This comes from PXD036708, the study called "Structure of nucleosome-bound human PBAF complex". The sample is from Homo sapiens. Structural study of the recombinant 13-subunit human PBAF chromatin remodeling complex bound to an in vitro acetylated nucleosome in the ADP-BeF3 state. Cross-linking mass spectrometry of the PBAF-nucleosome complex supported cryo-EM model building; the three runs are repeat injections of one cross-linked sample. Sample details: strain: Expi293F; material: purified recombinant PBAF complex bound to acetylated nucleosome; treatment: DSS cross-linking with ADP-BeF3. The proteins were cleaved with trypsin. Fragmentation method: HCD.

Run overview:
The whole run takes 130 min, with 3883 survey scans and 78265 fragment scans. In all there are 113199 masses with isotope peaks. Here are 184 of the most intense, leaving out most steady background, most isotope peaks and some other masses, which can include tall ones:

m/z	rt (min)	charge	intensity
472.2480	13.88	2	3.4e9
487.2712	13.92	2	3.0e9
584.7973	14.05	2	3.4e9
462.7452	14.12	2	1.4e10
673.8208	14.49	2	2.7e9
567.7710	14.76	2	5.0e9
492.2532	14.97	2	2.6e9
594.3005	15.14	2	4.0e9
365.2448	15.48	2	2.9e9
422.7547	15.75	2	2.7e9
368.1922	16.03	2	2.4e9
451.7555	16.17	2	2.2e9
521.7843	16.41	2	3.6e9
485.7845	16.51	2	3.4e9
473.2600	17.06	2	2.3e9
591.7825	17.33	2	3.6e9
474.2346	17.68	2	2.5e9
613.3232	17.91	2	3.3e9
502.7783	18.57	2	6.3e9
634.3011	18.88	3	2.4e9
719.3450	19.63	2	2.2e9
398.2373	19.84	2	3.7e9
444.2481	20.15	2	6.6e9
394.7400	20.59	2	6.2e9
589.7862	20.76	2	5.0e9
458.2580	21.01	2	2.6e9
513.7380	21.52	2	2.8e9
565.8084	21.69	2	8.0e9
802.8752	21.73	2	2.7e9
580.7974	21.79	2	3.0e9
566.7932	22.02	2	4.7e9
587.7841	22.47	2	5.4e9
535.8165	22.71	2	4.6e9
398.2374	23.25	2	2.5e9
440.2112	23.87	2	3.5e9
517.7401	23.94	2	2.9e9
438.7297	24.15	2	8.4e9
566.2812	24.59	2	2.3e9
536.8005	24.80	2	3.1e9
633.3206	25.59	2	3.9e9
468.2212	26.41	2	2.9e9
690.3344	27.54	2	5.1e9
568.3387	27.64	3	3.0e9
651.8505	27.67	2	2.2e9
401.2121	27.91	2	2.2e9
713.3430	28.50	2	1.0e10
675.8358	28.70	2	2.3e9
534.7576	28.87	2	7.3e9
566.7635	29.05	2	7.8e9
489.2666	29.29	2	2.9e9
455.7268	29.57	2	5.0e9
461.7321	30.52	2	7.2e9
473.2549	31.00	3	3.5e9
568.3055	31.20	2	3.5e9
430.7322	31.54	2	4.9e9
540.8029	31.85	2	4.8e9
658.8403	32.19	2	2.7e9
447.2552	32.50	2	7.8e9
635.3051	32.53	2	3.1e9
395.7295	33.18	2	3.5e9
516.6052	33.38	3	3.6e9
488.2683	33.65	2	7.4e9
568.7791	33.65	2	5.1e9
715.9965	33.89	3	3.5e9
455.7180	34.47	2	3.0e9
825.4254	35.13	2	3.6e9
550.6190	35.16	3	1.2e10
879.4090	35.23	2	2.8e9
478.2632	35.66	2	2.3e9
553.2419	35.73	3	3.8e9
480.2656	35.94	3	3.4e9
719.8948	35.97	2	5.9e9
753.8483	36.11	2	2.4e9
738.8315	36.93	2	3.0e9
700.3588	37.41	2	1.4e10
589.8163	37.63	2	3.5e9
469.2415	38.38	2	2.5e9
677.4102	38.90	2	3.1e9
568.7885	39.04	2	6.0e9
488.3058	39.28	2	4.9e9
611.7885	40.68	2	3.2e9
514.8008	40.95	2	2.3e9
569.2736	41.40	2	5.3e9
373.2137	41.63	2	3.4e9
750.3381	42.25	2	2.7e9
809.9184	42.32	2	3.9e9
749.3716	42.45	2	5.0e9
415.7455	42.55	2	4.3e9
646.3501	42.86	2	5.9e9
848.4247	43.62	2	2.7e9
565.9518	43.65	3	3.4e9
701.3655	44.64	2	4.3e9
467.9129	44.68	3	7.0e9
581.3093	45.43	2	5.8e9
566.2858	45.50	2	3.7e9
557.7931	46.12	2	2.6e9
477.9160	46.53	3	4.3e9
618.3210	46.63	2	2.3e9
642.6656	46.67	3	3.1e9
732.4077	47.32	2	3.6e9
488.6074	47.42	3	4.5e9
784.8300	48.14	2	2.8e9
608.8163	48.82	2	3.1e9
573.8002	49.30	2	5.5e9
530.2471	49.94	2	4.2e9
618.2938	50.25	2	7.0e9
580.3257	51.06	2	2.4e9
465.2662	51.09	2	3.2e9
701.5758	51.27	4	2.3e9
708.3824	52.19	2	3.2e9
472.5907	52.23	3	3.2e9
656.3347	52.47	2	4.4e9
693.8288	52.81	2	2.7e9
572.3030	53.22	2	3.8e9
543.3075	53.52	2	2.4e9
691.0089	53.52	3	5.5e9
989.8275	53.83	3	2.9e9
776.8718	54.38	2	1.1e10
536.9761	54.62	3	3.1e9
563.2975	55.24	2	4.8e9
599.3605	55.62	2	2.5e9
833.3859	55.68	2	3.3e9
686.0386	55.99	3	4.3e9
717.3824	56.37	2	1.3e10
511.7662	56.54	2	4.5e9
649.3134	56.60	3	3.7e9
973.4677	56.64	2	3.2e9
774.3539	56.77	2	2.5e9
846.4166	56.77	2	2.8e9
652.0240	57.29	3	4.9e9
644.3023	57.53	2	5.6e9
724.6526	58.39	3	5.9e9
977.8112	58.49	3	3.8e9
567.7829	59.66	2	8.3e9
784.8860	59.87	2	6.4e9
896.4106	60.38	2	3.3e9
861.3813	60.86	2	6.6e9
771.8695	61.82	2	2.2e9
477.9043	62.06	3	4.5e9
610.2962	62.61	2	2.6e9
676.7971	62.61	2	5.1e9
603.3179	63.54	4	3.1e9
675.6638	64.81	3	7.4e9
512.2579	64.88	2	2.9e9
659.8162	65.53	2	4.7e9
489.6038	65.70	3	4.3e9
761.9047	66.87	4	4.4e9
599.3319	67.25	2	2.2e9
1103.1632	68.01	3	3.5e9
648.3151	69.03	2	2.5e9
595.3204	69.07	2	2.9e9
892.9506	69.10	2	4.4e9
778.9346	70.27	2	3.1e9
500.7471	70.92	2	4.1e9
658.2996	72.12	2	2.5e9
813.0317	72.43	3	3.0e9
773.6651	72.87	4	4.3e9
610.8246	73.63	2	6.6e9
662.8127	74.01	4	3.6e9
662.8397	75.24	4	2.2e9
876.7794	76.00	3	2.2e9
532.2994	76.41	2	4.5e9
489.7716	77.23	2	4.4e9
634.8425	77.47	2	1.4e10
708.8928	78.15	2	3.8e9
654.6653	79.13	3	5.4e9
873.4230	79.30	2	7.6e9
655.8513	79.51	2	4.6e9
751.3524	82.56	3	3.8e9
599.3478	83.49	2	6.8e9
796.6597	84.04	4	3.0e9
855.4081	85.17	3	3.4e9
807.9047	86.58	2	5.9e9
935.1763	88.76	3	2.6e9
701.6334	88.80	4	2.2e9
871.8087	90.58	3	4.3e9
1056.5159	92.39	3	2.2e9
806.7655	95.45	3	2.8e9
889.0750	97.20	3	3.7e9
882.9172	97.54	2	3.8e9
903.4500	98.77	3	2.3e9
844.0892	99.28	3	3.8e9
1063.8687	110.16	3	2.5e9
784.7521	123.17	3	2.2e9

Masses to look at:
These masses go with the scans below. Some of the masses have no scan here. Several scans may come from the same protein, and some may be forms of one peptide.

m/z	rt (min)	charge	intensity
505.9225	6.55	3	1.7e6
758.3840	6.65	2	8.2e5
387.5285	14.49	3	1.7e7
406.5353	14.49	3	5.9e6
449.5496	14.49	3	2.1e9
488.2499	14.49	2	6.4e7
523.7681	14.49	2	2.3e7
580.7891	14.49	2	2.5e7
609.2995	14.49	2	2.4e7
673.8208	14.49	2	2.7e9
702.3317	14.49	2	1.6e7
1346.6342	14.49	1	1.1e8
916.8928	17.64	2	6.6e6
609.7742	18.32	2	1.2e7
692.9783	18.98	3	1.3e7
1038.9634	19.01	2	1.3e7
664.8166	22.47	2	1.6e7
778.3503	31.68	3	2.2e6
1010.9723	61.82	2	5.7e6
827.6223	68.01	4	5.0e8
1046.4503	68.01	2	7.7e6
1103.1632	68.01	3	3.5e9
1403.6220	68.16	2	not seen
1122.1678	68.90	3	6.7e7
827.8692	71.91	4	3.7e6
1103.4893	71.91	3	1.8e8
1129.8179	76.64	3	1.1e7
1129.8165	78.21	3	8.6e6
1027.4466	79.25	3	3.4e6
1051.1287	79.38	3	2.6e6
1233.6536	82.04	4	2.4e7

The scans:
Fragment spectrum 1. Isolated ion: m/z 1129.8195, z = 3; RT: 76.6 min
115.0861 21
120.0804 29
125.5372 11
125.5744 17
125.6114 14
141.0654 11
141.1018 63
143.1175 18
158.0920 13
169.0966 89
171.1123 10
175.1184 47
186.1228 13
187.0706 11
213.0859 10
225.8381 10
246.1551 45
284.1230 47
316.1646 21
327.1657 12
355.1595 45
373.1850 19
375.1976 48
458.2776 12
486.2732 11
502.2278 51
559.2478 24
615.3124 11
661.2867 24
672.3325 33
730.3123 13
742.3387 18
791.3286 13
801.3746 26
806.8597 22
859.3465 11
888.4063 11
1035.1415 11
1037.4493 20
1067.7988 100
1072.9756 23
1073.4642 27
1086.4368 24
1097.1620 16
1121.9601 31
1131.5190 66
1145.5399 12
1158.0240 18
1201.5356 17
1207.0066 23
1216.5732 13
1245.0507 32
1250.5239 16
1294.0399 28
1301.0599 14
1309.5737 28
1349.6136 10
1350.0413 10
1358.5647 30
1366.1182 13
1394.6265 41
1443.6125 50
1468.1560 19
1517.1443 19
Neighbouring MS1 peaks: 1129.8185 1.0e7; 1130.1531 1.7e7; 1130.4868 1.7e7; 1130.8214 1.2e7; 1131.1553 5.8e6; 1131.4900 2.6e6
Peptide: ADPAFGLESSGIAGTTSDEPERIEES(+79.97)GNDEAR - 0.98
Peaks accounted for: 120.0804 immonium F, 141.1018 internal PA-CO, 143.1175 internal GL-CO, 158.0920 y1-NH3, 169.0966 internal PA, 171.1123 internal GL, 175.1184 y1, 187.0706 b2, 213.0859 internal DP, 246.1551 y2, 284.1230 b3, 316.1646 internal PAF, 327.1657 a4, 355.1595 b4, 373.1850 internal PAFG, 375.1976 y3, 486.2732 internal PAFGL, 502.2278 b5, 559.2478 b6, 615.3124 internal PAFGLE, 661.2867 y6, 672.3325 b7, 730.3123 y7-H3PO4, 742.3387 y13-H3PO4++, 791.3286 y13++, 801.3746 b8, 806.8597 y14-H3PO4++, 859.3465 y8-H3PO4, 888.4063 b9, 1037.4493 y19-H3PO4++, 1067.7988 y30+++, 1072.9756 y20-H3PO4++, 1086.4368 y19++, 1097.1620 parent-H3PO4+++, 1121.9601 y20++, 1145.5399 b12, 1158.0240 y22-H3PO4++, 1201.5356 y23-H3PO4++, 1207.0066 y22++, 1216.5732 b13, 1245.0507 y24-H3PO4++, 1250.5239 y23++, 1294.0399 y24++, 1309.5737 y25-H3PO4++, 1350.0413 y25-NH3++, 1358.5647 y25++, 1366.1182 y26-H3PO4++, 1394.6265 y27-H3PO4++, 1443.6125 y27++, 1468.1560 y28-H3PO4++, 1517.1443 y28++

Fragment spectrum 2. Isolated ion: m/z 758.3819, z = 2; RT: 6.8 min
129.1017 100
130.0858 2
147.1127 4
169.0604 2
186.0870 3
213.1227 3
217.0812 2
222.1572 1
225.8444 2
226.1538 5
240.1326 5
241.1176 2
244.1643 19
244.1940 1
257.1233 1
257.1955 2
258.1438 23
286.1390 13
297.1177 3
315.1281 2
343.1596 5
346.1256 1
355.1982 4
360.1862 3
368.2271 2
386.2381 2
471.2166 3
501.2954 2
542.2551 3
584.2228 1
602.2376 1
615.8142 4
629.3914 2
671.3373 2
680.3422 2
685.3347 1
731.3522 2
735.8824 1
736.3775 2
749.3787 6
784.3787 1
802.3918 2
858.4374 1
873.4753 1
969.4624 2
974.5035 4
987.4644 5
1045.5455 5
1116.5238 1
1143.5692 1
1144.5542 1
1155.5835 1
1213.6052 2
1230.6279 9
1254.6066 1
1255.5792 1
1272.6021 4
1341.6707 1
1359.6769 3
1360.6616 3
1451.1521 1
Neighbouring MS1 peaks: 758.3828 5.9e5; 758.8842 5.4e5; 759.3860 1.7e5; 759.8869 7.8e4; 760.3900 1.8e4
Peptide: (+57.02)-VEGQATDEKKEPK - 0.85
Peaks accounted for: 129.1017 a1, 130.0858 y1-NH3, 147.1127 y1, 186.0870 internal GQ, 217.0812 internal TD, 226.1538 y2-H2O, 244.1643 y2, 257.1233 internal GQA, 257.1955 internal KK, 258.1438 a2, 286.1390 b2, 297.1177 internal EGQ-H2O, 315.1281 internal EGQ, 343.1596 b3, 346.1256 internal TDE, 355.1982 y3-H2O, 368.2271 internal EKK-H2O, 386.2381 internal EKK, 471.2166 b4, 501.2954 y4, 542.2551 b5, 615.8142 y11++, 629.3914 y5, 671.3373 y12-H2O++, 680.3422 y12++, 685.3347 b12++, 749.3787 parent-H2O++, 873.4753 y7, 974.5035 y8, 1045.5455 y9, 1143.5692 b10, 1155.5835 y10-H2O, 1213.6052 y11-NH3, 1230.6279 y11, 1254.6066 b11-H2O, 1255.5792 b11-NH3, 1272.6021 b11, 1341.6707 y12-H2O, 1359.6769 y12

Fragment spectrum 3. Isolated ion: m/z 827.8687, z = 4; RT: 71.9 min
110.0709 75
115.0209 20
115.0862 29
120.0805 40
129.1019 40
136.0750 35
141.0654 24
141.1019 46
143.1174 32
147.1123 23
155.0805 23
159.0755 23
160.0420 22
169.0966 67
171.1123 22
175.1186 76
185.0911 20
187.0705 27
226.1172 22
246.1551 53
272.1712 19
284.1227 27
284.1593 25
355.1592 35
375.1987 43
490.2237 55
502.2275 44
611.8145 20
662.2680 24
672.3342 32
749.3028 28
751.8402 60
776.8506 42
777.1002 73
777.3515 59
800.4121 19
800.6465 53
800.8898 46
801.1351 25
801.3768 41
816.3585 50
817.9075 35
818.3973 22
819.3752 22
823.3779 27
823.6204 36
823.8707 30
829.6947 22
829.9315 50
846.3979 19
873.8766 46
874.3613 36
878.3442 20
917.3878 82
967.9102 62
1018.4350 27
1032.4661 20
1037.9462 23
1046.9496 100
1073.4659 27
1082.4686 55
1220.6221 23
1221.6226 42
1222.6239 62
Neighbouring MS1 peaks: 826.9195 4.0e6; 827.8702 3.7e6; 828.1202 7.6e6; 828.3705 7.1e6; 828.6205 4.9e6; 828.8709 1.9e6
Relative to scan 1, the neutral mass is about 78.99 Da lighter. Recurring here: that scan's b3, b4, b5, b7, b8, y1, y2 and y3. Shifted by that mass, divided by the ion's charge: that scan's y13++ to 751.8402, y19++ to 1046.9496, y20++ to 1082.4686.
Peptide: ADPAFGLESSGIAGTTSDEPERIEESGN(+0.98)DEAR - 0.98
Peaks accounted for: 120.0805 immonium F, 141.1019 internal PA-CO, 143.1174 internal GL-CO, 159.0755 a2, 169.0966 internal PA, 171.1123 internal GL, 175.1186 y1, 187.0705 b2, 246.1551 y2, 284.1227 b3, 355.1592 b4, 375.1987 y3, 490.2237 y4, 502.2275 b5, 662.2680 y6, 672.3342 b7, 749.3028 y7, 751.8402 y13++, 801.3768 b8, 816.3585 y14++, 823.6204 parent-NH3++++, 823.8707 parent-NH3++++ isotope, 873.8766 y15++, 878.3442 y8, 917.3878 y16++, 967.9102 y17++, 1018.4350 y18++, 1032.4661 b11, 1037.9462 y19-H2O++, 1046.9496 y19++, 1073.4659 y20-H2O++, 1082.4686 y20++

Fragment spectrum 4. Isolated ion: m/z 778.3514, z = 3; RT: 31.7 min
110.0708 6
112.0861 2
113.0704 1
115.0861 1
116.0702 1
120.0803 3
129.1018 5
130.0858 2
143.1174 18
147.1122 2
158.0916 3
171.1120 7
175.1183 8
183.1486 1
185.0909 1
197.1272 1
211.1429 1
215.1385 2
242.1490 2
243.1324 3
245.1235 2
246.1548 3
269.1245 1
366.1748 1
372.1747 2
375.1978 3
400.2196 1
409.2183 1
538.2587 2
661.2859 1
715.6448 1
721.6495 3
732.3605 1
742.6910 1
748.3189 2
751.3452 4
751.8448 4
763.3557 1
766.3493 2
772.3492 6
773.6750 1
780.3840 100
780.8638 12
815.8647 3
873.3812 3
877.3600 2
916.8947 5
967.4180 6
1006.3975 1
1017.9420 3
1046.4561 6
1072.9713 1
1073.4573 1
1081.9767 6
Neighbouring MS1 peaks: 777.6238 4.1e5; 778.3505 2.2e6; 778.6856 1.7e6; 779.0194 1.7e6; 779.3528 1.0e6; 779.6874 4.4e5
Compared with scan 3, this peptide measures about 975.41 Da lighter. Recurring here: scan 3's y1, y2 and y3.
Peptide: GIAGTTSDEPERIEESGNDEAR - 0.99
Peaks accounted for: 112.0861 immonium R-NH3, 143.1174 a2, 158.0916 y1-NH3, 171.1120 b2, 175.1183 y1, 242.1490 b3, 246.1548 y2, 372.1747 internal IEE, 375.1978 y3, 400.2196 b5, 661.2859 y6, 721.6495 y20+++, 748.3189 y7, 751.3452 y13++, 751.8448 y13++ isotope, 772.3492 parent-H2O+++, 815.8647 y14++, 873.3812 y15++, 877.3600 y8, 916.8947 y16++, 967.4180 y17++, 1006.3975 y9, 1017.9420 y18++, 1046.4561 y19++, 1072.9713 y20-H2O++, 1073.4573 y20-NH3++, 1081.9767 y20++

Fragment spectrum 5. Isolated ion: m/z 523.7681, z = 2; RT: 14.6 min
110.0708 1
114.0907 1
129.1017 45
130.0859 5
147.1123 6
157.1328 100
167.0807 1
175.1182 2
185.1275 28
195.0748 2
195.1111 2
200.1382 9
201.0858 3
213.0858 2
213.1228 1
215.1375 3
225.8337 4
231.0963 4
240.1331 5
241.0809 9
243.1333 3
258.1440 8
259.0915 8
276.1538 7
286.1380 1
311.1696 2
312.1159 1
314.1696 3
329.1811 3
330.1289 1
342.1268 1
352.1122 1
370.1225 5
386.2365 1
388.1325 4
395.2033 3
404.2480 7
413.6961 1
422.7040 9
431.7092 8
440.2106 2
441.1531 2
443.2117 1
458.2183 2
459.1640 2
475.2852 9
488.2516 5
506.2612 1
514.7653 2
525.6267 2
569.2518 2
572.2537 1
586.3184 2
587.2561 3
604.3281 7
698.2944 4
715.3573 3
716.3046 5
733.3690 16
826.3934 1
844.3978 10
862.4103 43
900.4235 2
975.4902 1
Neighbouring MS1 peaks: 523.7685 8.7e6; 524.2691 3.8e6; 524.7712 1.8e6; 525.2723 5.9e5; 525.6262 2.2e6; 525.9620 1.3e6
Peptide: AIEEEAKEK - 0.99
Peaks accounted for: 129.1017 y1-H2O, 130.0859 y1-NH3, 147.1123 y1, 157.1328 a2, 185.1275 b2, 200.1382 internal AK, 201.0858 internal EA, 215.1375 internal IE-CO, 231.0963 internal EE-CO, 241.0809 internal EE-H2O, 243.1333 internal IE, 258.1440 y2-H2O, 259.0915 internal EE, 276.1538 y2, 311.1696 internal EAK-H2O, 312.1159 internal EEA-H2O, 314.1696 b3, 329.1811 internal EAK, 330.1289 internal EEA, 370.1225 internal EEE-H2O, 386.2365 y3-H2O, 388.1325 internal EEE, 404.2480 y3, 422.7040 y7-H2O++, 431.7092 y7++, 443.2117 b4, 475.2852 y4, 488.2516 y8++, 514.7653 parent-H2O++, 572.2537 b5, 586.3184 y5-H2O, 604.3281 y5, 715.3573 y6-H2O, 733.3690 y6, 844.3978 y7-H2O, 862.4103 y7, 900.4235 b8, 975.4902 y8

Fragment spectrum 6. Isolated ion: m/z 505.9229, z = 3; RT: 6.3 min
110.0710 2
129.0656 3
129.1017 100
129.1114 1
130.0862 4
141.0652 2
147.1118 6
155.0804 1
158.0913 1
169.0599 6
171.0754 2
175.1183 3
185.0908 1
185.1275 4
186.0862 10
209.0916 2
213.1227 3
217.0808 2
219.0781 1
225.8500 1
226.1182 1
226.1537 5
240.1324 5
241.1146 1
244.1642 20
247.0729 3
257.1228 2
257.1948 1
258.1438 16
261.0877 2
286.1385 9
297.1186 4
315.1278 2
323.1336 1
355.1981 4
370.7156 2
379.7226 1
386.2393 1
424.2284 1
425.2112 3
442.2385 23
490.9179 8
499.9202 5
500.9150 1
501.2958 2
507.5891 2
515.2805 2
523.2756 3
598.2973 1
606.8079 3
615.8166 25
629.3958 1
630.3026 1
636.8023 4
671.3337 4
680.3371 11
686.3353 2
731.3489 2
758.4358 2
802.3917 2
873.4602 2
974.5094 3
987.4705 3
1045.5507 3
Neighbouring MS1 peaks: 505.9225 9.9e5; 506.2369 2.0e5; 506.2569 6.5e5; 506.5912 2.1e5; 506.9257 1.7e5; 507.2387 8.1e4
The same neutral mass as scan 2, in a different charge state. Recurring here: scan 2's y2, y4, y5, y7, y8, y9, y11++ and y12++.
Peptide: (+57.02)-VEGQATDEKKEPK - 0.85
Peaks accounted for: 129.1017 a1, 130.0862 y1-NH3, 147.1118 y1, 158.0913 internal GQ-CO, 186.0862 internal GQ, 217.0808 internal TD, 226.1537 y2-H2O, 244.1642 y2, 257.1228 internal GQA, 257.1948 internal KK, 258.1438 a2, 286.1385 b2, 297.1186 internal EGQ-H2O, 315.1278 internal EGQ, 355.1981 y3-H2O, 370.7156 y6-H2O++, 379.7226 y6++, 386.2393 internal EKK, 499.9202 parent-H2O+++, 501.2958 y4, 515.2805 internal EKKE, 523.2756 y9++, 606.8079 y11-H2O++, 615.8166 y11++, 629.3958 y5, 636.8023 b11++, 671.3337 y12-H2O++, 680.3371 y12++, 758.4358 y6, 873.4602 y7, 974.5094 y8, 1045.5507 y9

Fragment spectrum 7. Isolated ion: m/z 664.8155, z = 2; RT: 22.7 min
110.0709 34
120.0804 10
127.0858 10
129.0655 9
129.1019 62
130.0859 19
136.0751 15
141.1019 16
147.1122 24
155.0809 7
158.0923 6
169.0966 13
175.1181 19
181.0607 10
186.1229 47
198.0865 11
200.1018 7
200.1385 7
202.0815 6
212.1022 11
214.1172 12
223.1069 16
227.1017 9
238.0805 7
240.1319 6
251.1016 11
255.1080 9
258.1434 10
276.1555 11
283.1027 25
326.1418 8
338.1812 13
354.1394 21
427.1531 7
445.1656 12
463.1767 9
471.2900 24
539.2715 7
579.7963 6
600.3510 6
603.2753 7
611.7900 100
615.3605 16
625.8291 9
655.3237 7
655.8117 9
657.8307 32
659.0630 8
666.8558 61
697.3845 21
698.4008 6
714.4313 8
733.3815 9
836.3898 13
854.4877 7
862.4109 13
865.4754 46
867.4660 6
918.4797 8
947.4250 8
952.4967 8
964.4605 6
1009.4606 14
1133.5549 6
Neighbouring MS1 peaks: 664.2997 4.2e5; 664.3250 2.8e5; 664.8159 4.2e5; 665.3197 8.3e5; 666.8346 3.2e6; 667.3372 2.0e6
Relative to scan 5, the neutral mass is about 282.09 Da heavier. The peaks in common include that scan's y1, y2 and y7.
Peptide: (-18.01)-EGGGAIEEEAKEK - 0.70
Peaks accounted for: 129.1019 y1-H2O, 130.0859 y1-NH3, 147.1122 y1, 198.0865 a3, 255.1080 a4, 258.1434 y2-H2O, 276.1555 y2, 283.1027 b4, 326.1418 a5, 354.1394 b5, 655.8117 parent-H2O++, 862.4109 y7

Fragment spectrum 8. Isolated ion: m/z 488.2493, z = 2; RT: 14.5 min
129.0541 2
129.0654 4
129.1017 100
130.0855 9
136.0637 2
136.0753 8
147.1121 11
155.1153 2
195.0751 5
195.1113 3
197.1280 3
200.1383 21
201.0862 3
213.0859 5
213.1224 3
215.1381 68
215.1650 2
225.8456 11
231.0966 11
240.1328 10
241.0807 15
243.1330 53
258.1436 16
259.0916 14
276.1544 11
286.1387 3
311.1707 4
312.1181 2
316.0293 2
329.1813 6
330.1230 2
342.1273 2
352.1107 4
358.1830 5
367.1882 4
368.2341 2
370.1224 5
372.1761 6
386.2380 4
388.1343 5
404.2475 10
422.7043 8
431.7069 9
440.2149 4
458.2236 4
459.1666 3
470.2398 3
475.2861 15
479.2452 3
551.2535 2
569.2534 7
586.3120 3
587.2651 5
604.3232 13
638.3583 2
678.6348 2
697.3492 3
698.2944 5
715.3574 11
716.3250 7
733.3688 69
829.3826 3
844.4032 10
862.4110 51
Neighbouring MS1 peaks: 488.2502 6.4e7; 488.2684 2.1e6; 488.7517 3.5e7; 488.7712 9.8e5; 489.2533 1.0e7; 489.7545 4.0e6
Relative to scan 5, the neutral mass is about 71.04 Da lighter. Recurring here: that scan's y1, y2, y3, y4, y5, y6, y7 and y7++. Shifted by that mass: scan 5's b3 to 243.1330 (b2 here), b4 to 372.1761 (b3 here), b8 to 829.3826 (b7 here).
Peptide: IEEEAKEK - 0.99
Peaks accounted for: 129.1017 y1-H2O, 130.0855 y1-NH3, 147.1121 y1, 200.1383 internal AK, 201.0862 internal EA, 215.1381 a2, 231.0966 internal EE-CO, 241.0807 internal EE-H2O, 243.1330 b2, 258.1436 y2-H2O, 259.0916 internal EE, 276.1544 y2, 311.1707 internal EAK-H2O, 329.1813 internal EAK, 358.1830 y6-H2O++, 367.1882 y6++, 370.1224 internal EEE-H2O, 372.1761 b3, 386.2380 y3-H2O, 388.1343 internal EEE, 404.2475 y3, 422.7043 y7-H2O++, 431.7069 y7++, 458.2236 internal EEAK, 459.1666 internal EEEA, 475.2861 y4, 479.2452 parent-H2O++, 586.3120 y5-H2O, 604.3232 y5, 715.3574 y6-H2O, 733.3688 y6, 829.3826 b7, 844.4032 y7-H2O, 862.4110 y7

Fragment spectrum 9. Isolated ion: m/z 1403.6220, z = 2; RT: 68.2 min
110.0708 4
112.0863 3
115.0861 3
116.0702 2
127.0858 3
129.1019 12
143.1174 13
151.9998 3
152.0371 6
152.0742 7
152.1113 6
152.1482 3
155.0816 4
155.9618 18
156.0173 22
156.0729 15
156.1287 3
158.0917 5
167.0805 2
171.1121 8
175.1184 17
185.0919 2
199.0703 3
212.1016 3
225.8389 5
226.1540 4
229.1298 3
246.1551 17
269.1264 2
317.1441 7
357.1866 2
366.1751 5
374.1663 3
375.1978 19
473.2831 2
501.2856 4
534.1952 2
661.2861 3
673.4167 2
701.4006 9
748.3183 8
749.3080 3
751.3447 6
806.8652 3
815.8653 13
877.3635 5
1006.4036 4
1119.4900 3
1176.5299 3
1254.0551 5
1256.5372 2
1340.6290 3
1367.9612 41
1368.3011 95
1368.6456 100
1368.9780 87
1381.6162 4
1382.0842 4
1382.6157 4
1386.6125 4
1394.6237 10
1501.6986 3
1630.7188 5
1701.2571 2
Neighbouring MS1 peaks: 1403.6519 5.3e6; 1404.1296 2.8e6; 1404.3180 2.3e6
Compared with scan 4, the neutral mass is about 473.20 Da heavier. The peaks in common include scan 4's y2, y3, y6, y7, y8, y9, y13++ and y14++.
Peptide: GLESSGIAGTTSDEPERIEESGNDEAR - 0.90
Peaks accounted for: 112.0863 immonium R-NH3, 143.1174 a2, 158.0917 y1-NH3, 171.1121 b2, 175.1184 y1, 229.1298 y2-NH3, 246.1551 y2, 357.1866 y3-H2O, 375.1978 y3, 661.2861 y6, 748.3183 y7, 751.3447 y13++, 806.8652 y14-H2O++, 815.8653 y14++, 877.3635 y8, 1006.4036 y9, 1119.4900 y10, 1176.5299 b13, 1254.0551 y24++, 1386.6125 y12-H2O, 1394.6237 parent-H2O++, 1630.7188 y14

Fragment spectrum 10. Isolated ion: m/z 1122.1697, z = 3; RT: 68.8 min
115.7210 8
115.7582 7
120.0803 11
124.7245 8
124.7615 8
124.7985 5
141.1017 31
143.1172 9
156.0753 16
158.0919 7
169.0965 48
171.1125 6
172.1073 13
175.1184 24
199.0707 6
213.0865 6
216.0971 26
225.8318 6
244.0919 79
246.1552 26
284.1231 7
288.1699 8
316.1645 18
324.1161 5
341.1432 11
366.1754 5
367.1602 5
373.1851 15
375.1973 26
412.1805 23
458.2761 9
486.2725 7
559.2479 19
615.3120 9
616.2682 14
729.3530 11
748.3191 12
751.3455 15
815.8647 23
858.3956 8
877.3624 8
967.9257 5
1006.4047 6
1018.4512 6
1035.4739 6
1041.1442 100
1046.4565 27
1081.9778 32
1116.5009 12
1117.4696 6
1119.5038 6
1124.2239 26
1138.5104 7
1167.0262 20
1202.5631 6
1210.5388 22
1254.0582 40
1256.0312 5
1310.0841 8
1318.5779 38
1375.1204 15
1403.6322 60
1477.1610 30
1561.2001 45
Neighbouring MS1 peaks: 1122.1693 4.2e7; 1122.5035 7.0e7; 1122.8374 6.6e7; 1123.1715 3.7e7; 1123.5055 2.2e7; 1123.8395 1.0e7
Against scan 1, the neutral mass is about 22.95 Da lighter. Shared peaks include scan 1's y1, y2 and y3.
Peptide: (+57.02)-ADPAFGLESSGIAGTTSDEPERIEESGNDEAR - 0.75
Peaks accounted for: 120.0803 immonium F, 141.1017 internal PA-CO, 143.1172 internal GL-CO, 158.0919 y1-NH3, 169.0965 internal PA, 171.1125 internal GL, 175.1184 y1, 213.0865 internal DP, 216.0971 a2, 244.0919 b2, 246.1552 y2, 284.1231 internal DPA, 316.1645 internal PAF, 341.1432 b3, 373.1851 internal PAFG, 375.1973 y3, 412.1805 b4, 486.2725 internal PAFGL, 559.2479 b5, 615.3120 internal PAFGLE, 616.2682 b6, 729.3530 b7, 748.3191 y7, 751.3455 y13++, 815.8647 y14++, 858.3956 b8, 877.3624 y8, 1006.4047 y9, 1041.1442 y30+++, 1046.4565 y19++, 1081.9778 y20++, 1116.5009 parent-NH3+++, 1138.5104 y21++, 1167.0262 y22++, 1202.5631 b12, 1210.5388 y23++, 1254.0582 y24++, 1318.5779 y25++, 1375.1204 y26++, 1403.6322 y27++, 1477.1610 y28++, 1561.2001 y30++

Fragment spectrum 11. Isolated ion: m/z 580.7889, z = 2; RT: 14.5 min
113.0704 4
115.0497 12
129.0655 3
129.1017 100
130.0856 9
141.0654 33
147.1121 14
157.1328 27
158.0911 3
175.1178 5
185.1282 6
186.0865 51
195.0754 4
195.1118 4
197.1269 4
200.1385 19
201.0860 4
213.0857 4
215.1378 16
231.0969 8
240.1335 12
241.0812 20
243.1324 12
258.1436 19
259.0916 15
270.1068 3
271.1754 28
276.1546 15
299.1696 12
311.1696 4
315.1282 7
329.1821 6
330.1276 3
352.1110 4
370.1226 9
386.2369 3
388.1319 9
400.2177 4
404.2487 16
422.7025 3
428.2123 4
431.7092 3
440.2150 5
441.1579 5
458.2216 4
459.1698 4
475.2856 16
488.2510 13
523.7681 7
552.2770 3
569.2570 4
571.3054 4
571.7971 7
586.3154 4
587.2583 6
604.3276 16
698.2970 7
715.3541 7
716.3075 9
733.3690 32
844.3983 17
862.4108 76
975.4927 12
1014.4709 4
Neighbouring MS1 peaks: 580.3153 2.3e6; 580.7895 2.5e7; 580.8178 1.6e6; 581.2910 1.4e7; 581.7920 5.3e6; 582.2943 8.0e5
Relative to scan 5, the neutral mass is about 114.04 Da heavier. The two peak together, so the shorter may have broken off the longer in the ion source. Recurring here: scan 5's y3, y4, y5, y6, y7, y7++, y8 and y8++. Moved by the same mass: that scan's b2 to 299.1696 (b4 here), b3 to 428.2123 (b5 here), b8 to 1014.4709 (b10 here).
Peptide: GGAIEEEAKEK - 0.99
Peaks accounted for: 115.0497 b2, 129.0655 internal GA, 129.1017 y1-H2O, 130.0856 y1-NH3, 147.1121 y1, 157.1328 internal AI-CO, 158.0911 a3, 185.1282 internal AI, 186.0865 b3, 200.1385 internal AK, 201.0860 internal EA, 215.1378 internal IE-CO, 231.0969 internal EE-CO, 241.0812 internal EE-H2O, 243.1324 internal IE, 258.1436 y2-H2O, 259.0916 internal EE, 271.1754 a4, 276.1546 y2, 299.1696 b4, 311.1696 internal EAK-H2O, 329.1821 internal EAK, 330.1276 internal EEA, 370.1226 internal EEE-H2O, 386.2369 y3-H2O, 388.1319 internal EEE, 400.2177 a5, 404.2487 y3, 422.7025 y7-H2O++, 428.2123 b5, 431.7092 y7++, 458.2216 internal EEAK, 459.1698 internal EEEA, 475.2856 y4, 488.2510 y8++, 523.7681 y9++, 552.2770 y10++, 586.3154 y5-H2O, 604.3276 y5, 715.3541 y6-H2O, 733.3690 y6, 844.3983 y7-H2O, 862.4108 y7, 975.4927 y8, 1014.4709 b10

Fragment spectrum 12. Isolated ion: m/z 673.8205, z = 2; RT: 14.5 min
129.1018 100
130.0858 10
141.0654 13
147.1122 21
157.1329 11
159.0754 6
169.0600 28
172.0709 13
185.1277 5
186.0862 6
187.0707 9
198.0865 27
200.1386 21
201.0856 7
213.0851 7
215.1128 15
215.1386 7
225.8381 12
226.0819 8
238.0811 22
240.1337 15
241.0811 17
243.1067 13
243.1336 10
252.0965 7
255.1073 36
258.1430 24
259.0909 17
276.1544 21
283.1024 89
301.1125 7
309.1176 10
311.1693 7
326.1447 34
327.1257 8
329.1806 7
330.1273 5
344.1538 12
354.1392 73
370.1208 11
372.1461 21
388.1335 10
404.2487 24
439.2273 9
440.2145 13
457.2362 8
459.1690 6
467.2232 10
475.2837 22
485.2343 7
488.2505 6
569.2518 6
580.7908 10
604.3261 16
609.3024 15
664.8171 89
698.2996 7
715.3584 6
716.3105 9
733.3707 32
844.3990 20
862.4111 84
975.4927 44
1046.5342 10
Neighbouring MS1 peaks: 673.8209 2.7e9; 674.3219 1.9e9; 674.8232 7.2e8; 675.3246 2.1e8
Against scan 11, the neutral mass is about 186.06 Da heavier. The two peak together, so the shorter may have broken off the longer in the ion source. The peaks in common include that scan's y2, y3, y4, y5, y6, y7, y8 and y8++. Shifted by that mass: that scan's b2 to 301.1125 (b4 here), b3 to 372.1461 (b5 here), b4 to 485.2343 (b6 here).
Peptide: EGGGAIEEEAKEK - 0.99
Peaks accounted for: 129.1018 y1-H2O, 130.0858 y1-NH3, 147.1122 y1, 157.1329 internal AI-CO, 159.0754 a2, 169.0600 b2-H2O, 172.0709 internal GGG, 185.1277 internal AI, 186.0862 internal GGA, 187.0707 b2, 200.1386 internal AK, 201.0856 internal EA, 215.1386 internal IE-CO, 226.0819 b3-H2O, 241.0811 internal EE-H2O, 243.1067 internal GGGA, 243.1336 internal IE, 258.1430 y2-H2O, 259.0909 internal EE, 276.1544 y2, 283.1024 b4-H2O, 301.1125 b4, 311.1693 internal EAK-H2O, 329.1806 internal EAK, 330.1273 internal EEA, 344.1538 a5, 354.1392 b5-H2O, 370.1208 internal EEE-H2O, 372.1461 b5, 388.1335 internal EEE, 404.2487 y3, 457.2362 a6, 459.1690 internal EEEA, 467.2232 b6-H2O, 475.2837 y4, 485.2343 b6, 488.2505 y8++, 580.7908 y11++, 604.3261 y5, 609.3024 y12++, 664.8171 parent-H2O++, 715.3584 y6-H2O, 733.3707 y6, 844.3990 y7-H2O, 862.4111 y7, 975.4927 y8, 1046.5342 y9

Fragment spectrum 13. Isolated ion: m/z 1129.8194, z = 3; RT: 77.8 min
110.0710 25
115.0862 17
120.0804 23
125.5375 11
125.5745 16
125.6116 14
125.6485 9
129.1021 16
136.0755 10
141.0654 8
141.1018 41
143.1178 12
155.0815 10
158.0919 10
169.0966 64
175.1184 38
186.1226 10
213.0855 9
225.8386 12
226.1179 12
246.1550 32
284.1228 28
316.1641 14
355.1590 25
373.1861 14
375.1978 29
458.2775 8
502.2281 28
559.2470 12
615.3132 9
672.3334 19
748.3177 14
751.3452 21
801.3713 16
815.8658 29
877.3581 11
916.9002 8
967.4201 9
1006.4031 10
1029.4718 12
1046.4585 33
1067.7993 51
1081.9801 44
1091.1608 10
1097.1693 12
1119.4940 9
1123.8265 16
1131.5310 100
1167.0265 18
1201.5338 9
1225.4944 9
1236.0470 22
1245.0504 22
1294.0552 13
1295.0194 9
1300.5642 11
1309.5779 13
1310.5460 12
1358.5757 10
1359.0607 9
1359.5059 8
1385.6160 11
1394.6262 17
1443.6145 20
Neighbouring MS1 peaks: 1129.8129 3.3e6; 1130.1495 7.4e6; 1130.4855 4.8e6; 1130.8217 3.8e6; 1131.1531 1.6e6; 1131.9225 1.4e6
The same precursor as scan 1. A modification may sit on another residue here, which would move the fragments between the two sites. Recurring here: that scan's b8, y1, y2, y3, y24++, y25++, y27++ and y30+++.
Peptide: ADPAFGLESS(+79.97)GIAGTTSDEPERIEESGNDEAR - 0.95
Peaks accounted for: 120.0804 immonium F, 141.1018 internal PA-CO, 158.0919 y1-NH3, 169.0966 internal PA, 175.1184 y1, 213.0855 internal DP, 246.1550 y2, 284.1228 b3, 316.1641 internal PAF, 355.1590 b4, 373.1861 internal PAFG, 375.1978 y3, 502.2281 b5, 559.2470 b6, 615.3132 internal PAFGLE, 672.3334 b7, 748.3177 y7, 751.3452 y13++, 801.3713 b8, 815.8658 y14++, 877.3581 y8, 916.9002 y16++, 967.4201 y17++, 1006.4031 y9, 1046.4585 y19++, 1067.7993 y30+++, 1081.9801 y20++, 1097.1693 parent-H3PO4+++, 1119.4940 y10, 1123.8265 parent-H2O+++, 1167.0265 y22++, 1201.5338 y23-H3PO4++, 1225.4944 b12, 1245.0504 y24-H3PO4++, 1294.0552 y24++, 1309.5779 y25-H3PO4++, 1358.5757 y25++, 1394.6262 y27-H3PO4++, 1443.6145 y27++

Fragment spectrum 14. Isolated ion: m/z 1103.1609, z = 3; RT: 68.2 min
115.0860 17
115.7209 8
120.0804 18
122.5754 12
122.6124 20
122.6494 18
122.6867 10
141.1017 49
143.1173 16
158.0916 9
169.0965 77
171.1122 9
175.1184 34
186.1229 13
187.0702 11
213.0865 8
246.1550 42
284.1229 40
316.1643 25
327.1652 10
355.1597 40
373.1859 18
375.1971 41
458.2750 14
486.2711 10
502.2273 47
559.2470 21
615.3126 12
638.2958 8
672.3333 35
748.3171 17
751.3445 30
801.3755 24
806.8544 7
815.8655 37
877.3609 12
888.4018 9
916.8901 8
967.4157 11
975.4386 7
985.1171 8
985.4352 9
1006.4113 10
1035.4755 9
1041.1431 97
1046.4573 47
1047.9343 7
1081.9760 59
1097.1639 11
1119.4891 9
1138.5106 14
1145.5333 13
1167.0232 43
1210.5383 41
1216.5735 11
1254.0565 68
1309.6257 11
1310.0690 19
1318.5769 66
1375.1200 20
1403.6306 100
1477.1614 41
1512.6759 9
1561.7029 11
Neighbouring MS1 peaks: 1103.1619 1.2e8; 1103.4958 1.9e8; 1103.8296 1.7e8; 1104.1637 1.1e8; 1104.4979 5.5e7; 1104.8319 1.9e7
Against scan 3, this peptide measures about 0.98 Da lighter. Shared peaks include that scan's b3, b4, b5, b7, b8, y1, y2 and y3. Shifted by that mass, divided by the ion's charge: that scan's y7 to 748.3171, y8 to 877.3609, y13++ to 751.3445, y14++ to 815.8655, y16++ to 916.8901.
Peptide: ADPAFGLESSGIAGTTSDEPERIEESGNDEAR - 0.99
Peaks accounted for: 120.0804 immonium F, 141.1017 internal PA-CO, 143.1173 internal GL-CO, 158.0916 y1-NH3, 169.0965 internal PA, 171.1122 internal GL, 175.1184 y1, 187.0702 b2, 213.0865 internal DP, 246.1550 y2, 284.1229 b3, 316.1643 internal PAF, 327.1652 a4, 355.1597 b4, 373.1859 internal PAFG, 375.1971 y3, 486.2711 internal PAFGL, 502.2273 b5, 559.2470 b6, 615.3126 internal PAFGLE, 638.2958 y11++, 672.3333 b7, 748.3171 y7, 751.3445 y13++, 801.3755 b8, 806.8544 y14-H2O++, 815.8655 y14++, 877.3609 y8, 888.4018 b9, 916.8901 y16++, 967.4157 y17++, 975.4386 b10, 1006.4113 y9, 1041.1431 y30+++, 1046.4573 y19++, 1081.9760 y20++, 1097.1639 parent-H2O+++, 1119.4891 y10, 1138.5106 y21++, 1145.5333 b12, 1167.0232 y22++, 1210.5383 y23++, 1216.5735 b13, 1254.0565 y24++, 1310.0690 y25-NH3++, 1318.5769 y25++, 1375.1200 y26++, 1403.6306 y27++, 1477.1614 y28++, 1512.6759 y29++

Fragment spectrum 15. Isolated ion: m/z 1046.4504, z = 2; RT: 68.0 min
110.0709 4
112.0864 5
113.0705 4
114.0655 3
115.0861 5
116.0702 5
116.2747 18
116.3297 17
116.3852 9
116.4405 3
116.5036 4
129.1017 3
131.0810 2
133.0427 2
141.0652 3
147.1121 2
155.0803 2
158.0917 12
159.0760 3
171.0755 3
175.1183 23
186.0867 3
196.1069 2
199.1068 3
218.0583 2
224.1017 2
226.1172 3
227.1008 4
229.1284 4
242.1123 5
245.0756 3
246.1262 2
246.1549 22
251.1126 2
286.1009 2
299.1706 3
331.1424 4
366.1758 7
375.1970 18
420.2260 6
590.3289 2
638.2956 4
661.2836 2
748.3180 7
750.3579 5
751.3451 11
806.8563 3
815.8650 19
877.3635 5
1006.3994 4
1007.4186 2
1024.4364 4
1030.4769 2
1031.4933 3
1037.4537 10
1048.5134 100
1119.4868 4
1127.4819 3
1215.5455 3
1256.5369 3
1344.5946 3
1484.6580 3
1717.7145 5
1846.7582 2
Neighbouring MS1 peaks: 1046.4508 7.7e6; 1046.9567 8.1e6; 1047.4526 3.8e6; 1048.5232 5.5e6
Relative to scan 4, this peptide measures about 241.15 Da lighter. Recurring here: that scan's y2, y3, y6, y7, y8, y9, y13++ and y14++. Moved by the same mass: scan 4's b5 to 159.0760 (b2 here).
Peptide: GTTSDEPERIEESGNDEAR - 0.99
Peaks accounted for: 112.0864 immonium R-NH3, 131.0810 a2, 141.0652 b2-H2O, 158.0917 y1-NH3, 159.0760 b2, 175.1183 y1, 199.1068 internal EP-CO, 227.1008 internal EP, 229.1284 y2-NH3, 242.1123 b3-H2O, 245.0756 internal DE, 246.1549 y2, 375.1970 y3, 638.2956 y11++, 661.2836 y6, 748.3180 y7, 751.3451 y13++, 806.8563 y14-H2O++, 815.8650 y14++, 877.3635 y8, 1006.3994 y9, 1037.4537 parent-H2O++, 1119.4868 y10, 1215.5455 b11, 1344.5946 b12, 1484.6580 y13-NH3, 1717.7145 b16, 1846.7582 b17

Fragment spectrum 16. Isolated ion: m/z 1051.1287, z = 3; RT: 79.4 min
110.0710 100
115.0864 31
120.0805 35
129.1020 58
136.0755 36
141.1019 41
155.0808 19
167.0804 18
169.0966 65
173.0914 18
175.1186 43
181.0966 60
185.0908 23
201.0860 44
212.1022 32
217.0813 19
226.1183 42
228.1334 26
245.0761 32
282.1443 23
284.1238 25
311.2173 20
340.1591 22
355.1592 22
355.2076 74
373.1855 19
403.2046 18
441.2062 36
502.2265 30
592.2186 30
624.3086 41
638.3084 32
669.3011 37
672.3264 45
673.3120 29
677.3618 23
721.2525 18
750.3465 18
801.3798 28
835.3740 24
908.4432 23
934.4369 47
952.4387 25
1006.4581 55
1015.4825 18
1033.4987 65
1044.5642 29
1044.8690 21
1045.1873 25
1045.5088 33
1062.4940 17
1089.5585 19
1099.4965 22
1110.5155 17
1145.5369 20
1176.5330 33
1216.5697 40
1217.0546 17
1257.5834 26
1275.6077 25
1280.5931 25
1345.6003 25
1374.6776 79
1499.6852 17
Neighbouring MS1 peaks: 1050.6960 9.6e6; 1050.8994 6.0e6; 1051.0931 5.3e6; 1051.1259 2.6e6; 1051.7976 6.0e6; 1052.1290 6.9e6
Against scan 14, this peptide measures about 156.10 Da lighter. The peaks in common include scan 14's b3, b4, b5, b7, b8, b12 and b13. Shifted by that mass: scan 14's y7 to 592.2186 (y6 here), y8 to 721.2525 (y7 here).
Peptide: ADPAFGLESSGIAGTTSDEPERIEESGNDEA - 0.90
Peaks accounted for: 120.0805 immonium F, 201.0860 y2-H2O, 284.1238 b3, 355.1592 b4, 373.1855 internal PAFG, 502.2265 b5, 592.2186 y6, 672.3264 b7, 721.2525 y7, 801.3798 b8, 1145.5369 b12, 1216.5697 b13, 1280.5931 b25++, 1345.6003 y12, 1374.6776 b15

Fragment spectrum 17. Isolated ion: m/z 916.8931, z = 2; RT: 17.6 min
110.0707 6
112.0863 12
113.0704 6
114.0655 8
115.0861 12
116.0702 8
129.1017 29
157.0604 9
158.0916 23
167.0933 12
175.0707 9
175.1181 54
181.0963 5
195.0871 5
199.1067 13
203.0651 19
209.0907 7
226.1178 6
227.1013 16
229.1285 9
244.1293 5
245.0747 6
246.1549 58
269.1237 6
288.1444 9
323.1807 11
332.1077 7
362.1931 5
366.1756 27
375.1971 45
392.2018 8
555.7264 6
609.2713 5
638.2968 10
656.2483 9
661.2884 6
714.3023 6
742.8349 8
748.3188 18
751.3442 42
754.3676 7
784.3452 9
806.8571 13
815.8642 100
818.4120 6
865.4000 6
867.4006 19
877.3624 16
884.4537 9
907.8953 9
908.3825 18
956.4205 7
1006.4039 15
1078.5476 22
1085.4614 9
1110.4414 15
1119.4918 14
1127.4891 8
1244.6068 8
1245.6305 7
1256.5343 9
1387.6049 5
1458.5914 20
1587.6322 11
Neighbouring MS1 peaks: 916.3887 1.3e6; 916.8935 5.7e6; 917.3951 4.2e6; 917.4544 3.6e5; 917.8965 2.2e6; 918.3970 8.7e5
Against scan 15, this peptide measures about 259.11 Da lighter. Recurring here: that scan's y6, y7, y8, y9, y10, y11++, y13++ and y14++. Shifted by that mass: that scan's b11 to 956.4205 (b8 here), b12 to 1085.4614 (b9 here), b16 to 1458.5914 (b13 here), b17 to 1587.6322 (b14 here).
Peptide: SDEPERIEESGNDEAR - 0.99
Peaks accounted for: 112.0863 immonium R-NH3, 158.0916 y1-NH3, 175.0707 a2, 175.1181 y1, 199.1067 internal EP-CO, 203.0651 b2, 209.0907 internal EP-H2O, 227.1013 internal EP, 229.1285 y2-NH3, 245.0747 internal DE, 246.1549 y2, 332.1077 b3, 375.1971 y3, 638.2968 y11++, 661.2884 y6, 714.3023 b6, 742.8349 y13-NH3++, 748.3188 y7, 751.3442 y13++, 754.3676 internal PERIEE, 806.8571 y14-H2O++, 815.8642 y14++, 877.3624 y8, 907.8953 parent-H2O++, 908.3825 parent-NH3++, 956.4205 b8, 1006.4039 y9, 1085.4614 b9, 1119.4918 y10, 1387.6049 y12-NH3, 1458.5914 b13, 1587.6322 b14

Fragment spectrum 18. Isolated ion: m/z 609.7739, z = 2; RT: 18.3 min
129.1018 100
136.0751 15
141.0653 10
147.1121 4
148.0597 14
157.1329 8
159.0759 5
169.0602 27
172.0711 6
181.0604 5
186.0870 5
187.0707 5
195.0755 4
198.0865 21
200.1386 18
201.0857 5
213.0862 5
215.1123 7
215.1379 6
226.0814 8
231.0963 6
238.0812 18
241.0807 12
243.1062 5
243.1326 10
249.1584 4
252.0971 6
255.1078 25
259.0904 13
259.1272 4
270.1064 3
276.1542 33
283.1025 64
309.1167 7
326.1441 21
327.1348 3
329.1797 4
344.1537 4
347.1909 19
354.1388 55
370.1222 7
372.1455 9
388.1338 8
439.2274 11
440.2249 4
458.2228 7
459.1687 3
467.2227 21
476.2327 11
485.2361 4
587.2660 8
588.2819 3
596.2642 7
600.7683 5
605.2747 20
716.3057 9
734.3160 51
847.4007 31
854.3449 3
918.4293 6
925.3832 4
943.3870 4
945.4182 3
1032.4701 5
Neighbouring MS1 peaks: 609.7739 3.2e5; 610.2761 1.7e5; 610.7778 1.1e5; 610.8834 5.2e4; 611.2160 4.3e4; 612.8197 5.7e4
Compared with scan 12, this peptide measures about 128.09 Da lighter. Recurring here: that scan's b2, b5 and b6. Moved by the same mass: scan 12's y2 to 148.0597 (y1 here), y3 to 276.1542 (y2 here), y4 to 347.1909 (y3 here), y5 to 476.2327 (y4 here), y6 to 605.2747 (y5 here).
Peptide: EGGGAIEEEAKE - 0.99
Peaks accounted for: 148.0597 y1, 159.0759 a2, 169.0602 b2-H2O, 172.0711 internal GGG, 186.0870 internal GGA, 187.0707 b2, 200.1386 internal AK, 201.0857 internal EA, 215.1379 internal IE-CO, 226.0814 b3-H2O, 231.0963 internal EE-CO, 241.0807 internal EE-H2O, 243.1062 internal GGGA, 243.1326 internal IE, 259.0904 internal EE, 259.1272 y2-NH3, 276.1542 y2, 283.1025 b4-H2O, 329.1797 y3-H2O, 344.1537 a5, 347.1909 y3, 354.1388 b5-H2O, 370.1222 internal EEE-H2O, 372.1455 b5, 388.1338 internal EEE, 458.2228 y4-H2O, 459.1687 internal EEEA, 467.2227 b6-H2O, 476.2327 y4, 485.2361 b6, 587.2660 y5-H2O, 596.2642 b7-H2O, 600.7683 parent-H2O++, 605.2747 y5, 716.3057 y6-H2O, 734.3160 y6, 847.4007 y7, 854.3449 b9-H2O, 918.4293 y8, 925.3832 b10-H2O, 943.3870 b10, 1032.4701 y10

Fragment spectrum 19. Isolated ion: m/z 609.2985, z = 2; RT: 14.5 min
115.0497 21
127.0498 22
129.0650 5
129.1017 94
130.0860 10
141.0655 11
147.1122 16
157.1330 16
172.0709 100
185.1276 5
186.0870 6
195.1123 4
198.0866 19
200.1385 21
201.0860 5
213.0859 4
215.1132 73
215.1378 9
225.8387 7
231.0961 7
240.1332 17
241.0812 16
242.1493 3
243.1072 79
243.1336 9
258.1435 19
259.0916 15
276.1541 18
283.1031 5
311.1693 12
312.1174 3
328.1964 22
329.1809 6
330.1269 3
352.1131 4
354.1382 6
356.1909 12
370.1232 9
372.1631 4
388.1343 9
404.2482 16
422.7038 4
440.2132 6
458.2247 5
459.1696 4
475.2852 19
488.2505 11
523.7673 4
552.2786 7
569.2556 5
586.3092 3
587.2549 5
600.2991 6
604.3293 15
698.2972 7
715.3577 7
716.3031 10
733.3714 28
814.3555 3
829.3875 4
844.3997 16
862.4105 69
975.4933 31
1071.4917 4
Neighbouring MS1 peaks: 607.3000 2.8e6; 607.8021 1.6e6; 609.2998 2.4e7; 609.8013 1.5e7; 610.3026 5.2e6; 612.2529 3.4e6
Against scan 11, this peptide measures about 57.02 Da heavier. The two peak together, so the shorter may have broken off the longer in the ion source. Shared peaks include that scan's y4, y5, y6, y7, y8, y8++, y9++ and y10++. Shifted by that mass: scan 11's b3 to 243.1072 (b4 here), b4 to 356.1909 (b5 here), b10 to 1071.4917 (b11 here).
Peptide: GGGAIEEEAKEK - 0.99
Peaks accounted for: 115.0497 b2, 129.0650 internal GA, 129.1017 y1-H2O, 130.0860 y1-NH3, 147.1122 y1, 157.1330 internal AI-CO, 172.0709 b3, 185.1276 internal AI, 186.0870 internal GGA, 200.1385 internal AK, 201.0860 internal EA, 215.1132 a4, 215.1378 internal IE-CO, 231.0961 internal EE-CO, 241.0812 internal EE-H2O, 242.1493 internal GAI, 243.1072 b4, 243.1336 internal IE, 258.1435 y2-H2O, 259.0916 internal EE, 276.1541 y2, 311.1693 internal EAK-H2O, 312.1174 internal EEA-H2O, 328.1964 a5, 329.1809 internal EAK, 330.1269 internal EEA, 356.1909 b5, 370.1232 internal EEE-H2O, 388.1343 internal EEE, 404.2482 y3, 422.7038 y7-H2O++, 458.2247 internal EEAK, 459.1696 internal EEEA, 475.2852 y4, 488.2505 y8++, 523.7673 y9++, 552.2786 y10++, 600.2991 parent-H2O++, 604.3293 y5, 715.3577 y6-H2O, 733.3714 y6, 814.3555 b9, 844.3997 y7-H2O, 862.4105 y7, 975.4933 y8, 1071.4917 b11

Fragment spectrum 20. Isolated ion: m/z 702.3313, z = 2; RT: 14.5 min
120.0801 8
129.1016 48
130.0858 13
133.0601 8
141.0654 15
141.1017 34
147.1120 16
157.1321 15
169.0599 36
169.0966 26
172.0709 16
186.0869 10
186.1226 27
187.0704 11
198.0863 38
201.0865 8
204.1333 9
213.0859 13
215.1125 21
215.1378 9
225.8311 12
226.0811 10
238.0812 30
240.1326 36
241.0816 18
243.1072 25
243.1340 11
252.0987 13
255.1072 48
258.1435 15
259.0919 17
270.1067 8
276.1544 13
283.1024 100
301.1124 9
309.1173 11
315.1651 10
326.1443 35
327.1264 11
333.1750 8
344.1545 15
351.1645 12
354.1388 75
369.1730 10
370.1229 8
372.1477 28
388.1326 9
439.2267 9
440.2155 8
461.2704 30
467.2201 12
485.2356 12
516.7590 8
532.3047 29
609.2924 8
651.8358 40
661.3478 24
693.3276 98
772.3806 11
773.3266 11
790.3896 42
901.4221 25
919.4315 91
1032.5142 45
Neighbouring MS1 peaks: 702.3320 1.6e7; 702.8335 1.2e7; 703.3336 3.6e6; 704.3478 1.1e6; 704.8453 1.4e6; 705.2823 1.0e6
Compared with scan 12, the neutral mass is about 57.02 Da heavier. The peaks in common include scan 12's b2, b4, b5, b6, y1 and y2. Moved by the same mass: that scan's y3 to 461.2704, y4 to 532.3047, y5 to 661.3478, y6 to 790.3896, y7 to 919.4315.
Peptide: EGGGAIEEEAK(+57.02)EK - 0.65; EGGGAIEEEAKE(+57.02)K - 0.05
Peaks accounted for (best match): 129.1016 y1-H2O, 130.0858 y1-NH3, 147.1120 y1, 169.0599 b2-H2O, 172.0709 internal GGG, 186.0869 internal GGA, 187.0704 b2, 201.0865 internal EA, 215.1378 internal IE-CO, 226.0811 b3-H2O, 241.0816 internal EE-H2O, 243.1072 internal GGGA, 243.1340 internal IE, 258.1435 y2-H2O, 259.0919 internal EE, 276.1544 y2, 283.1024 b4-H2O, 301.1124 b4, 315.1651 internal K(+57.02)E, 344.1545 a5, 354.1388 b5-H2O, 370.1229 internal EEE-H2O, 372.1477 b5, 388.1326 internal EEE, 461.2704 y3, 467.2201 b6-H2O, 485.2356 b6, 516.7590 y8++, 532.3047 y4, 661.3478 y5, 693.3276 parent-H2O++, 772.3806 y6-H2O, 790.3896 y6, 901.4221 y7-H2O, 919.4315 y7, 1032.5142 y8

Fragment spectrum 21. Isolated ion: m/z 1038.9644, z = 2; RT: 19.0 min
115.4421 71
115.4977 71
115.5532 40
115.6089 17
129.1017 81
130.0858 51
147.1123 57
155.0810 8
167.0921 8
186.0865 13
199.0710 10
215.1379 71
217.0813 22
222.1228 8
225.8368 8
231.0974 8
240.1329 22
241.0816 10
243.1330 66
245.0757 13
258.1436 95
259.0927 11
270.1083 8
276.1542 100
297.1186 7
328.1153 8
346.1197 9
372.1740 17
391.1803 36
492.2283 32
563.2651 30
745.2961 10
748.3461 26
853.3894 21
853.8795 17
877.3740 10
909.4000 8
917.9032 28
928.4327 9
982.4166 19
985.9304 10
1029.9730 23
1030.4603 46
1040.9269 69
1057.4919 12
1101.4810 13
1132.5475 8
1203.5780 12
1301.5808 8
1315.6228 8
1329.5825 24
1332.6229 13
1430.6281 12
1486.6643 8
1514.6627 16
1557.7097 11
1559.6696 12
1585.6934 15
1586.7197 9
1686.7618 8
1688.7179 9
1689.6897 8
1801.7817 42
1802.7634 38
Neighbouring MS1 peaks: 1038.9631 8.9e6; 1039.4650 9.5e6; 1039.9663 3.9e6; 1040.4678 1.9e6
Peptide: IEESGNDEARVEGQATDEK - 0.99
Peaks accounted for: 129.1017 y1-H2O, 130.0858 y1-NH3, 147.1123 y1, 186.0865 internal GQ, 199.0710 internal ES-H2O, 215.1379 a2, 217.0813 internal ES, 231.0974 internal EE-CO, 241.0816 internal EE-H2O, 243.1330 b2, 245.0757 internal DE, 258.1436 y2-H2O, 259.0927 internal EE, 276.1542 y2, 372.1740 b3, 391.1803 y3, 492.2283 y4, 563.2651 y5, 745.2961 b7, 748.3461 y7, 853.3894 y16++, 877.3740 y8, 909.4000 y17-NH3++, 917.9032 y17++, 982.4166 y18++, 1029.9730 parent-H2O++, 1030.4603 parent-NH3++, 1101.4810 b10, 1132.5475 y10, 1203.5780 y11, 1315.6228 y12-NH3, 1329.5825 b12, 1332.6229 y12, 1430.6281 y13-NH3, 1486.6643 a14, 1514.6627 b14, 1557.7097 a15, 1585.6934 b15, 1686.7618 b16, 1688.7179 y16-NH3, 1801.7817 b17

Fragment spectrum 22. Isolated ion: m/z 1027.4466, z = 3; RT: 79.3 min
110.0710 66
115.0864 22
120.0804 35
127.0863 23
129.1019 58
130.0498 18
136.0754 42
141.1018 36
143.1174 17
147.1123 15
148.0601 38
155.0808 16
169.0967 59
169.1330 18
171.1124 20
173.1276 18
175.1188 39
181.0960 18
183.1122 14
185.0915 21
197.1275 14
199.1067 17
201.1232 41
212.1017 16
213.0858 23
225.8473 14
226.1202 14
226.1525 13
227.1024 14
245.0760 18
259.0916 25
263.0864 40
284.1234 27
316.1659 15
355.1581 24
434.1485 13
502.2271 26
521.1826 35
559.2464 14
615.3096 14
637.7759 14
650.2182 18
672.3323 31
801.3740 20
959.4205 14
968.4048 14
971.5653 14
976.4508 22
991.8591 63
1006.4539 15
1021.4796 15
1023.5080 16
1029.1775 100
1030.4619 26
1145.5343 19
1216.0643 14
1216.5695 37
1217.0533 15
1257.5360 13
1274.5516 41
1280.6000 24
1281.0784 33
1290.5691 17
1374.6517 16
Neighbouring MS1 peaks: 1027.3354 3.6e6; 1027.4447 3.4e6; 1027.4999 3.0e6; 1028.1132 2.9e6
Against scan 16, the neutral mass is about 71.05 Da lighter. Recurring here: scan 16's b4, b5, b7, b8, b12, b13, b15 and b25++. Moved by the same mass: scan 16's y6 to 521.1826 (y5 here), y7 to 650.2182 (y6 here), y12 to 1274.5516 (y11 here).
Peptide: ADPAFGLESSGIAGTTSDEPERIEESGNDE - 0.99
Peaks accounted for: 120.0804 immonium F, 130.0498 y1-H2O, 148.0601 y1, 245.0760 y2-H2O, 263.0864 y2, 284.1234 b3, 316.1659 internal PAF, 355.1581 b4, 434.1485 y4, 502.2271 b5, 521.1826 y5, 559.2464 b6, 615.3096 internal PAFGLE, 637.7759 y11++, 650.2182 y6, 672.3323 b7, 801.3740 b8, 968.4048 y18++, 1145.5343 b12, 1216.0643 b24++, 1216.5695 b13, 1257.5360 y11-NH3, 1274.5516 y11, 1280.6000 b25++, 1374.6517 b15

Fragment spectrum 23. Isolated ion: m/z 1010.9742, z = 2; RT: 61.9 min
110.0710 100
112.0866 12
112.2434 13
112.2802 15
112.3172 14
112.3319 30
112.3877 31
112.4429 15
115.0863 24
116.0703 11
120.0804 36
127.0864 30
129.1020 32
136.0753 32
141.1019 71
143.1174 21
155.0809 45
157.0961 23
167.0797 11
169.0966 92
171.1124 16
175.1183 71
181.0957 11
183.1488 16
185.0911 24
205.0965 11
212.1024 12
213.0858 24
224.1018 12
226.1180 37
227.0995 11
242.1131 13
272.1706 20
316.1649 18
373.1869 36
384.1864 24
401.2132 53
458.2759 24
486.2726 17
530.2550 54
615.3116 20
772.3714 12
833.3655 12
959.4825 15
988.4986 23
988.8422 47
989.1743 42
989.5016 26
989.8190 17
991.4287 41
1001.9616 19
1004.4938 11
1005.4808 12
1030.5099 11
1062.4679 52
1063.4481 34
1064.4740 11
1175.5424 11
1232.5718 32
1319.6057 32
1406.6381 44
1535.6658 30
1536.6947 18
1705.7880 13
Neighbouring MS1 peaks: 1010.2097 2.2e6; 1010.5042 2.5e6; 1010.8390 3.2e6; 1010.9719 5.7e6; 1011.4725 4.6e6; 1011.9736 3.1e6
Peptide: PAFGLESSGIAGTTSDEPER - 0.99
Peaks accounted for: 112.0866 immonium R-NH3, 120.0804 immonium F, 141.1019 a2, 143.1174 internal GL-CO, 169.0966 b2, 171.1124 internal GL, 175.1183 y1, 205.0965 internal FG, 316.1649 b3, 373.1869 b4, 384.1864 y3-NH3, 401.2132 y3, 458.2759 a5, 486.2726 b5, 530.2550 y4, 615.3116 b6, 833.3655 y7, 959.4825 b10, 991.4287 y9, 1001.9616 parent-H2O++, 1030.5099 b11, 1062.4679 y10, 1175.5424 y11, 1232.5718 y12, 1319.6057 y13, 1406.6381 y14, 1535.6658 y15, 1705.7880 y17

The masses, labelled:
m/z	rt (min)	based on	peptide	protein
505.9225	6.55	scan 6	(+57.02)-VEGQATDEKKEPK	SMARCC2
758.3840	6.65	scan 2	(+57.02)-VEGQATDEKKEPK	SMARCC2
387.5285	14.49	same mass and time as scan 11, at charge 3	GGAIEEEAKEK	SMARCC2
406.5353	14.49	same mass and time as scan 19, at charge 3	GGGAIEEEAKEK	SMARCC2
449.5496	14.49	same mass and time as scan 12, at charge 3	EGGGAIEEEAKEK	SMARCC2
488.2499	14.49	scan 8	IEEEAKEK	SMARCC2
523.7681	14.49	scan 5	AIEEEAKEK	SMARCC2
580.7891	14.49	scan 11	GGAIEEEAKEK	SMARCC2
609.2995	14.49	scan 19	GGGAIEEEAKEK	SMARCC2
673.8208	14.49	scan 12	EGGGAIEEEAKEK	SMARCC2
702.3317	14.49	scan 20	EGGGAIEEEAK(+57.02)EK (uncertain)	SMARCC2, if the peptide is right
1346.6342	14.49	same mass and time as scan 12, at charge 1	EGGGAIEEEAKEK	SMARCC2
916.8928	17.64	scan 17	SDEPERIEESGNDEAR	SMARCC2
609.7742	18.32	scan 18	EGGGAIEEEAKE	SMARCC2
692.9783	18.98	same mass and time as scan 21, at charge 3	IEESGNDEARVEGQATDEK	SMARCC2
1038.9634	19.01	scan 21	IEESGNDEARVEGQATDEK	SMARCC2
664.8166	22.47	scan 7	(-18.01)-EGGGAIEEEAKEK (uncertain)	SMARCC2, if the peptide is right
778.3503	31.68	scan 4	GIAGTTSDEPERIEESGNDEAR	SMARCC2
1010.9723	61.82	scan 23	PAFGLESSGIAGTTSDEPER	SMARCC2
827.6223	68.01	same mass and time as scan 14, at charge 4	ADPAFGLESSGIAGTTSDEPERIEESGNDEAR	SMARCC2
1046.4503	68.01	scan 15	GTTSDEPERIEESGNDEAR	SMARCC2
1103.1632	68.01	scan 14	ADPAFGLESSGIAGTTSDEPERIEESGNDEAR	SMARCC2
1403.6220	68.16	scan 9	GLESSGIAGTTSDEPERIEESGNDEAR	SMARCC2
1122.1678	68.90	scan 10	(+57.02)-ADPAFGLESSGIAGTTSDEPERIEESGNDEAR (uncertain)	SMARCC2, if the peptide is right
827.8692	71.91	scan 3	ADPAFGLESSGIAGTTSDEPERIEESGN(+0.98)DEAR	SMARCC2
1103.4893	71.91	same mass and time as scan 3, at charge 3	ADPAFGLESSGIAGTTSDEPERIEESGN(+0.98)DEAR	SMARCC2
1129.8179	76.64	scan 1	ADPAFGLESSGIAGTTSDEPERIEES(+79.97)GNDEAR	SMARCC2
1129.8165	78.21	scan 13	ADPAFGLESS(+79.97)GIAGTTSDEPERIEESGNDEAR	SMARCC2
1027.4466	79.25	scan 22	ADPAFGLESSGIAGTTSDEPERIEESGNDE	SMARCC2
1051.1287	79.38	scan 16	ADPAFGLESSGIAGTTSDEPERIEESGNDEA	SMARCC2
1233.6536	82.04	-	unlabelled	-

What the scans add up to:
- Scans 1, 2, 3, 4, 5, 6, 8, 9, 11, 12, 13, 14, 15, 16, 17, 18, 19, 21, 22 and 23: 16 peptides of SWI/SNF complex subunit SMARCC2 (SMARCC2, Q8TAQ2). These scans cover residues 729-773 and 777-789 of its 1214 residues. Scans 7, 10 and 20 may belong here too.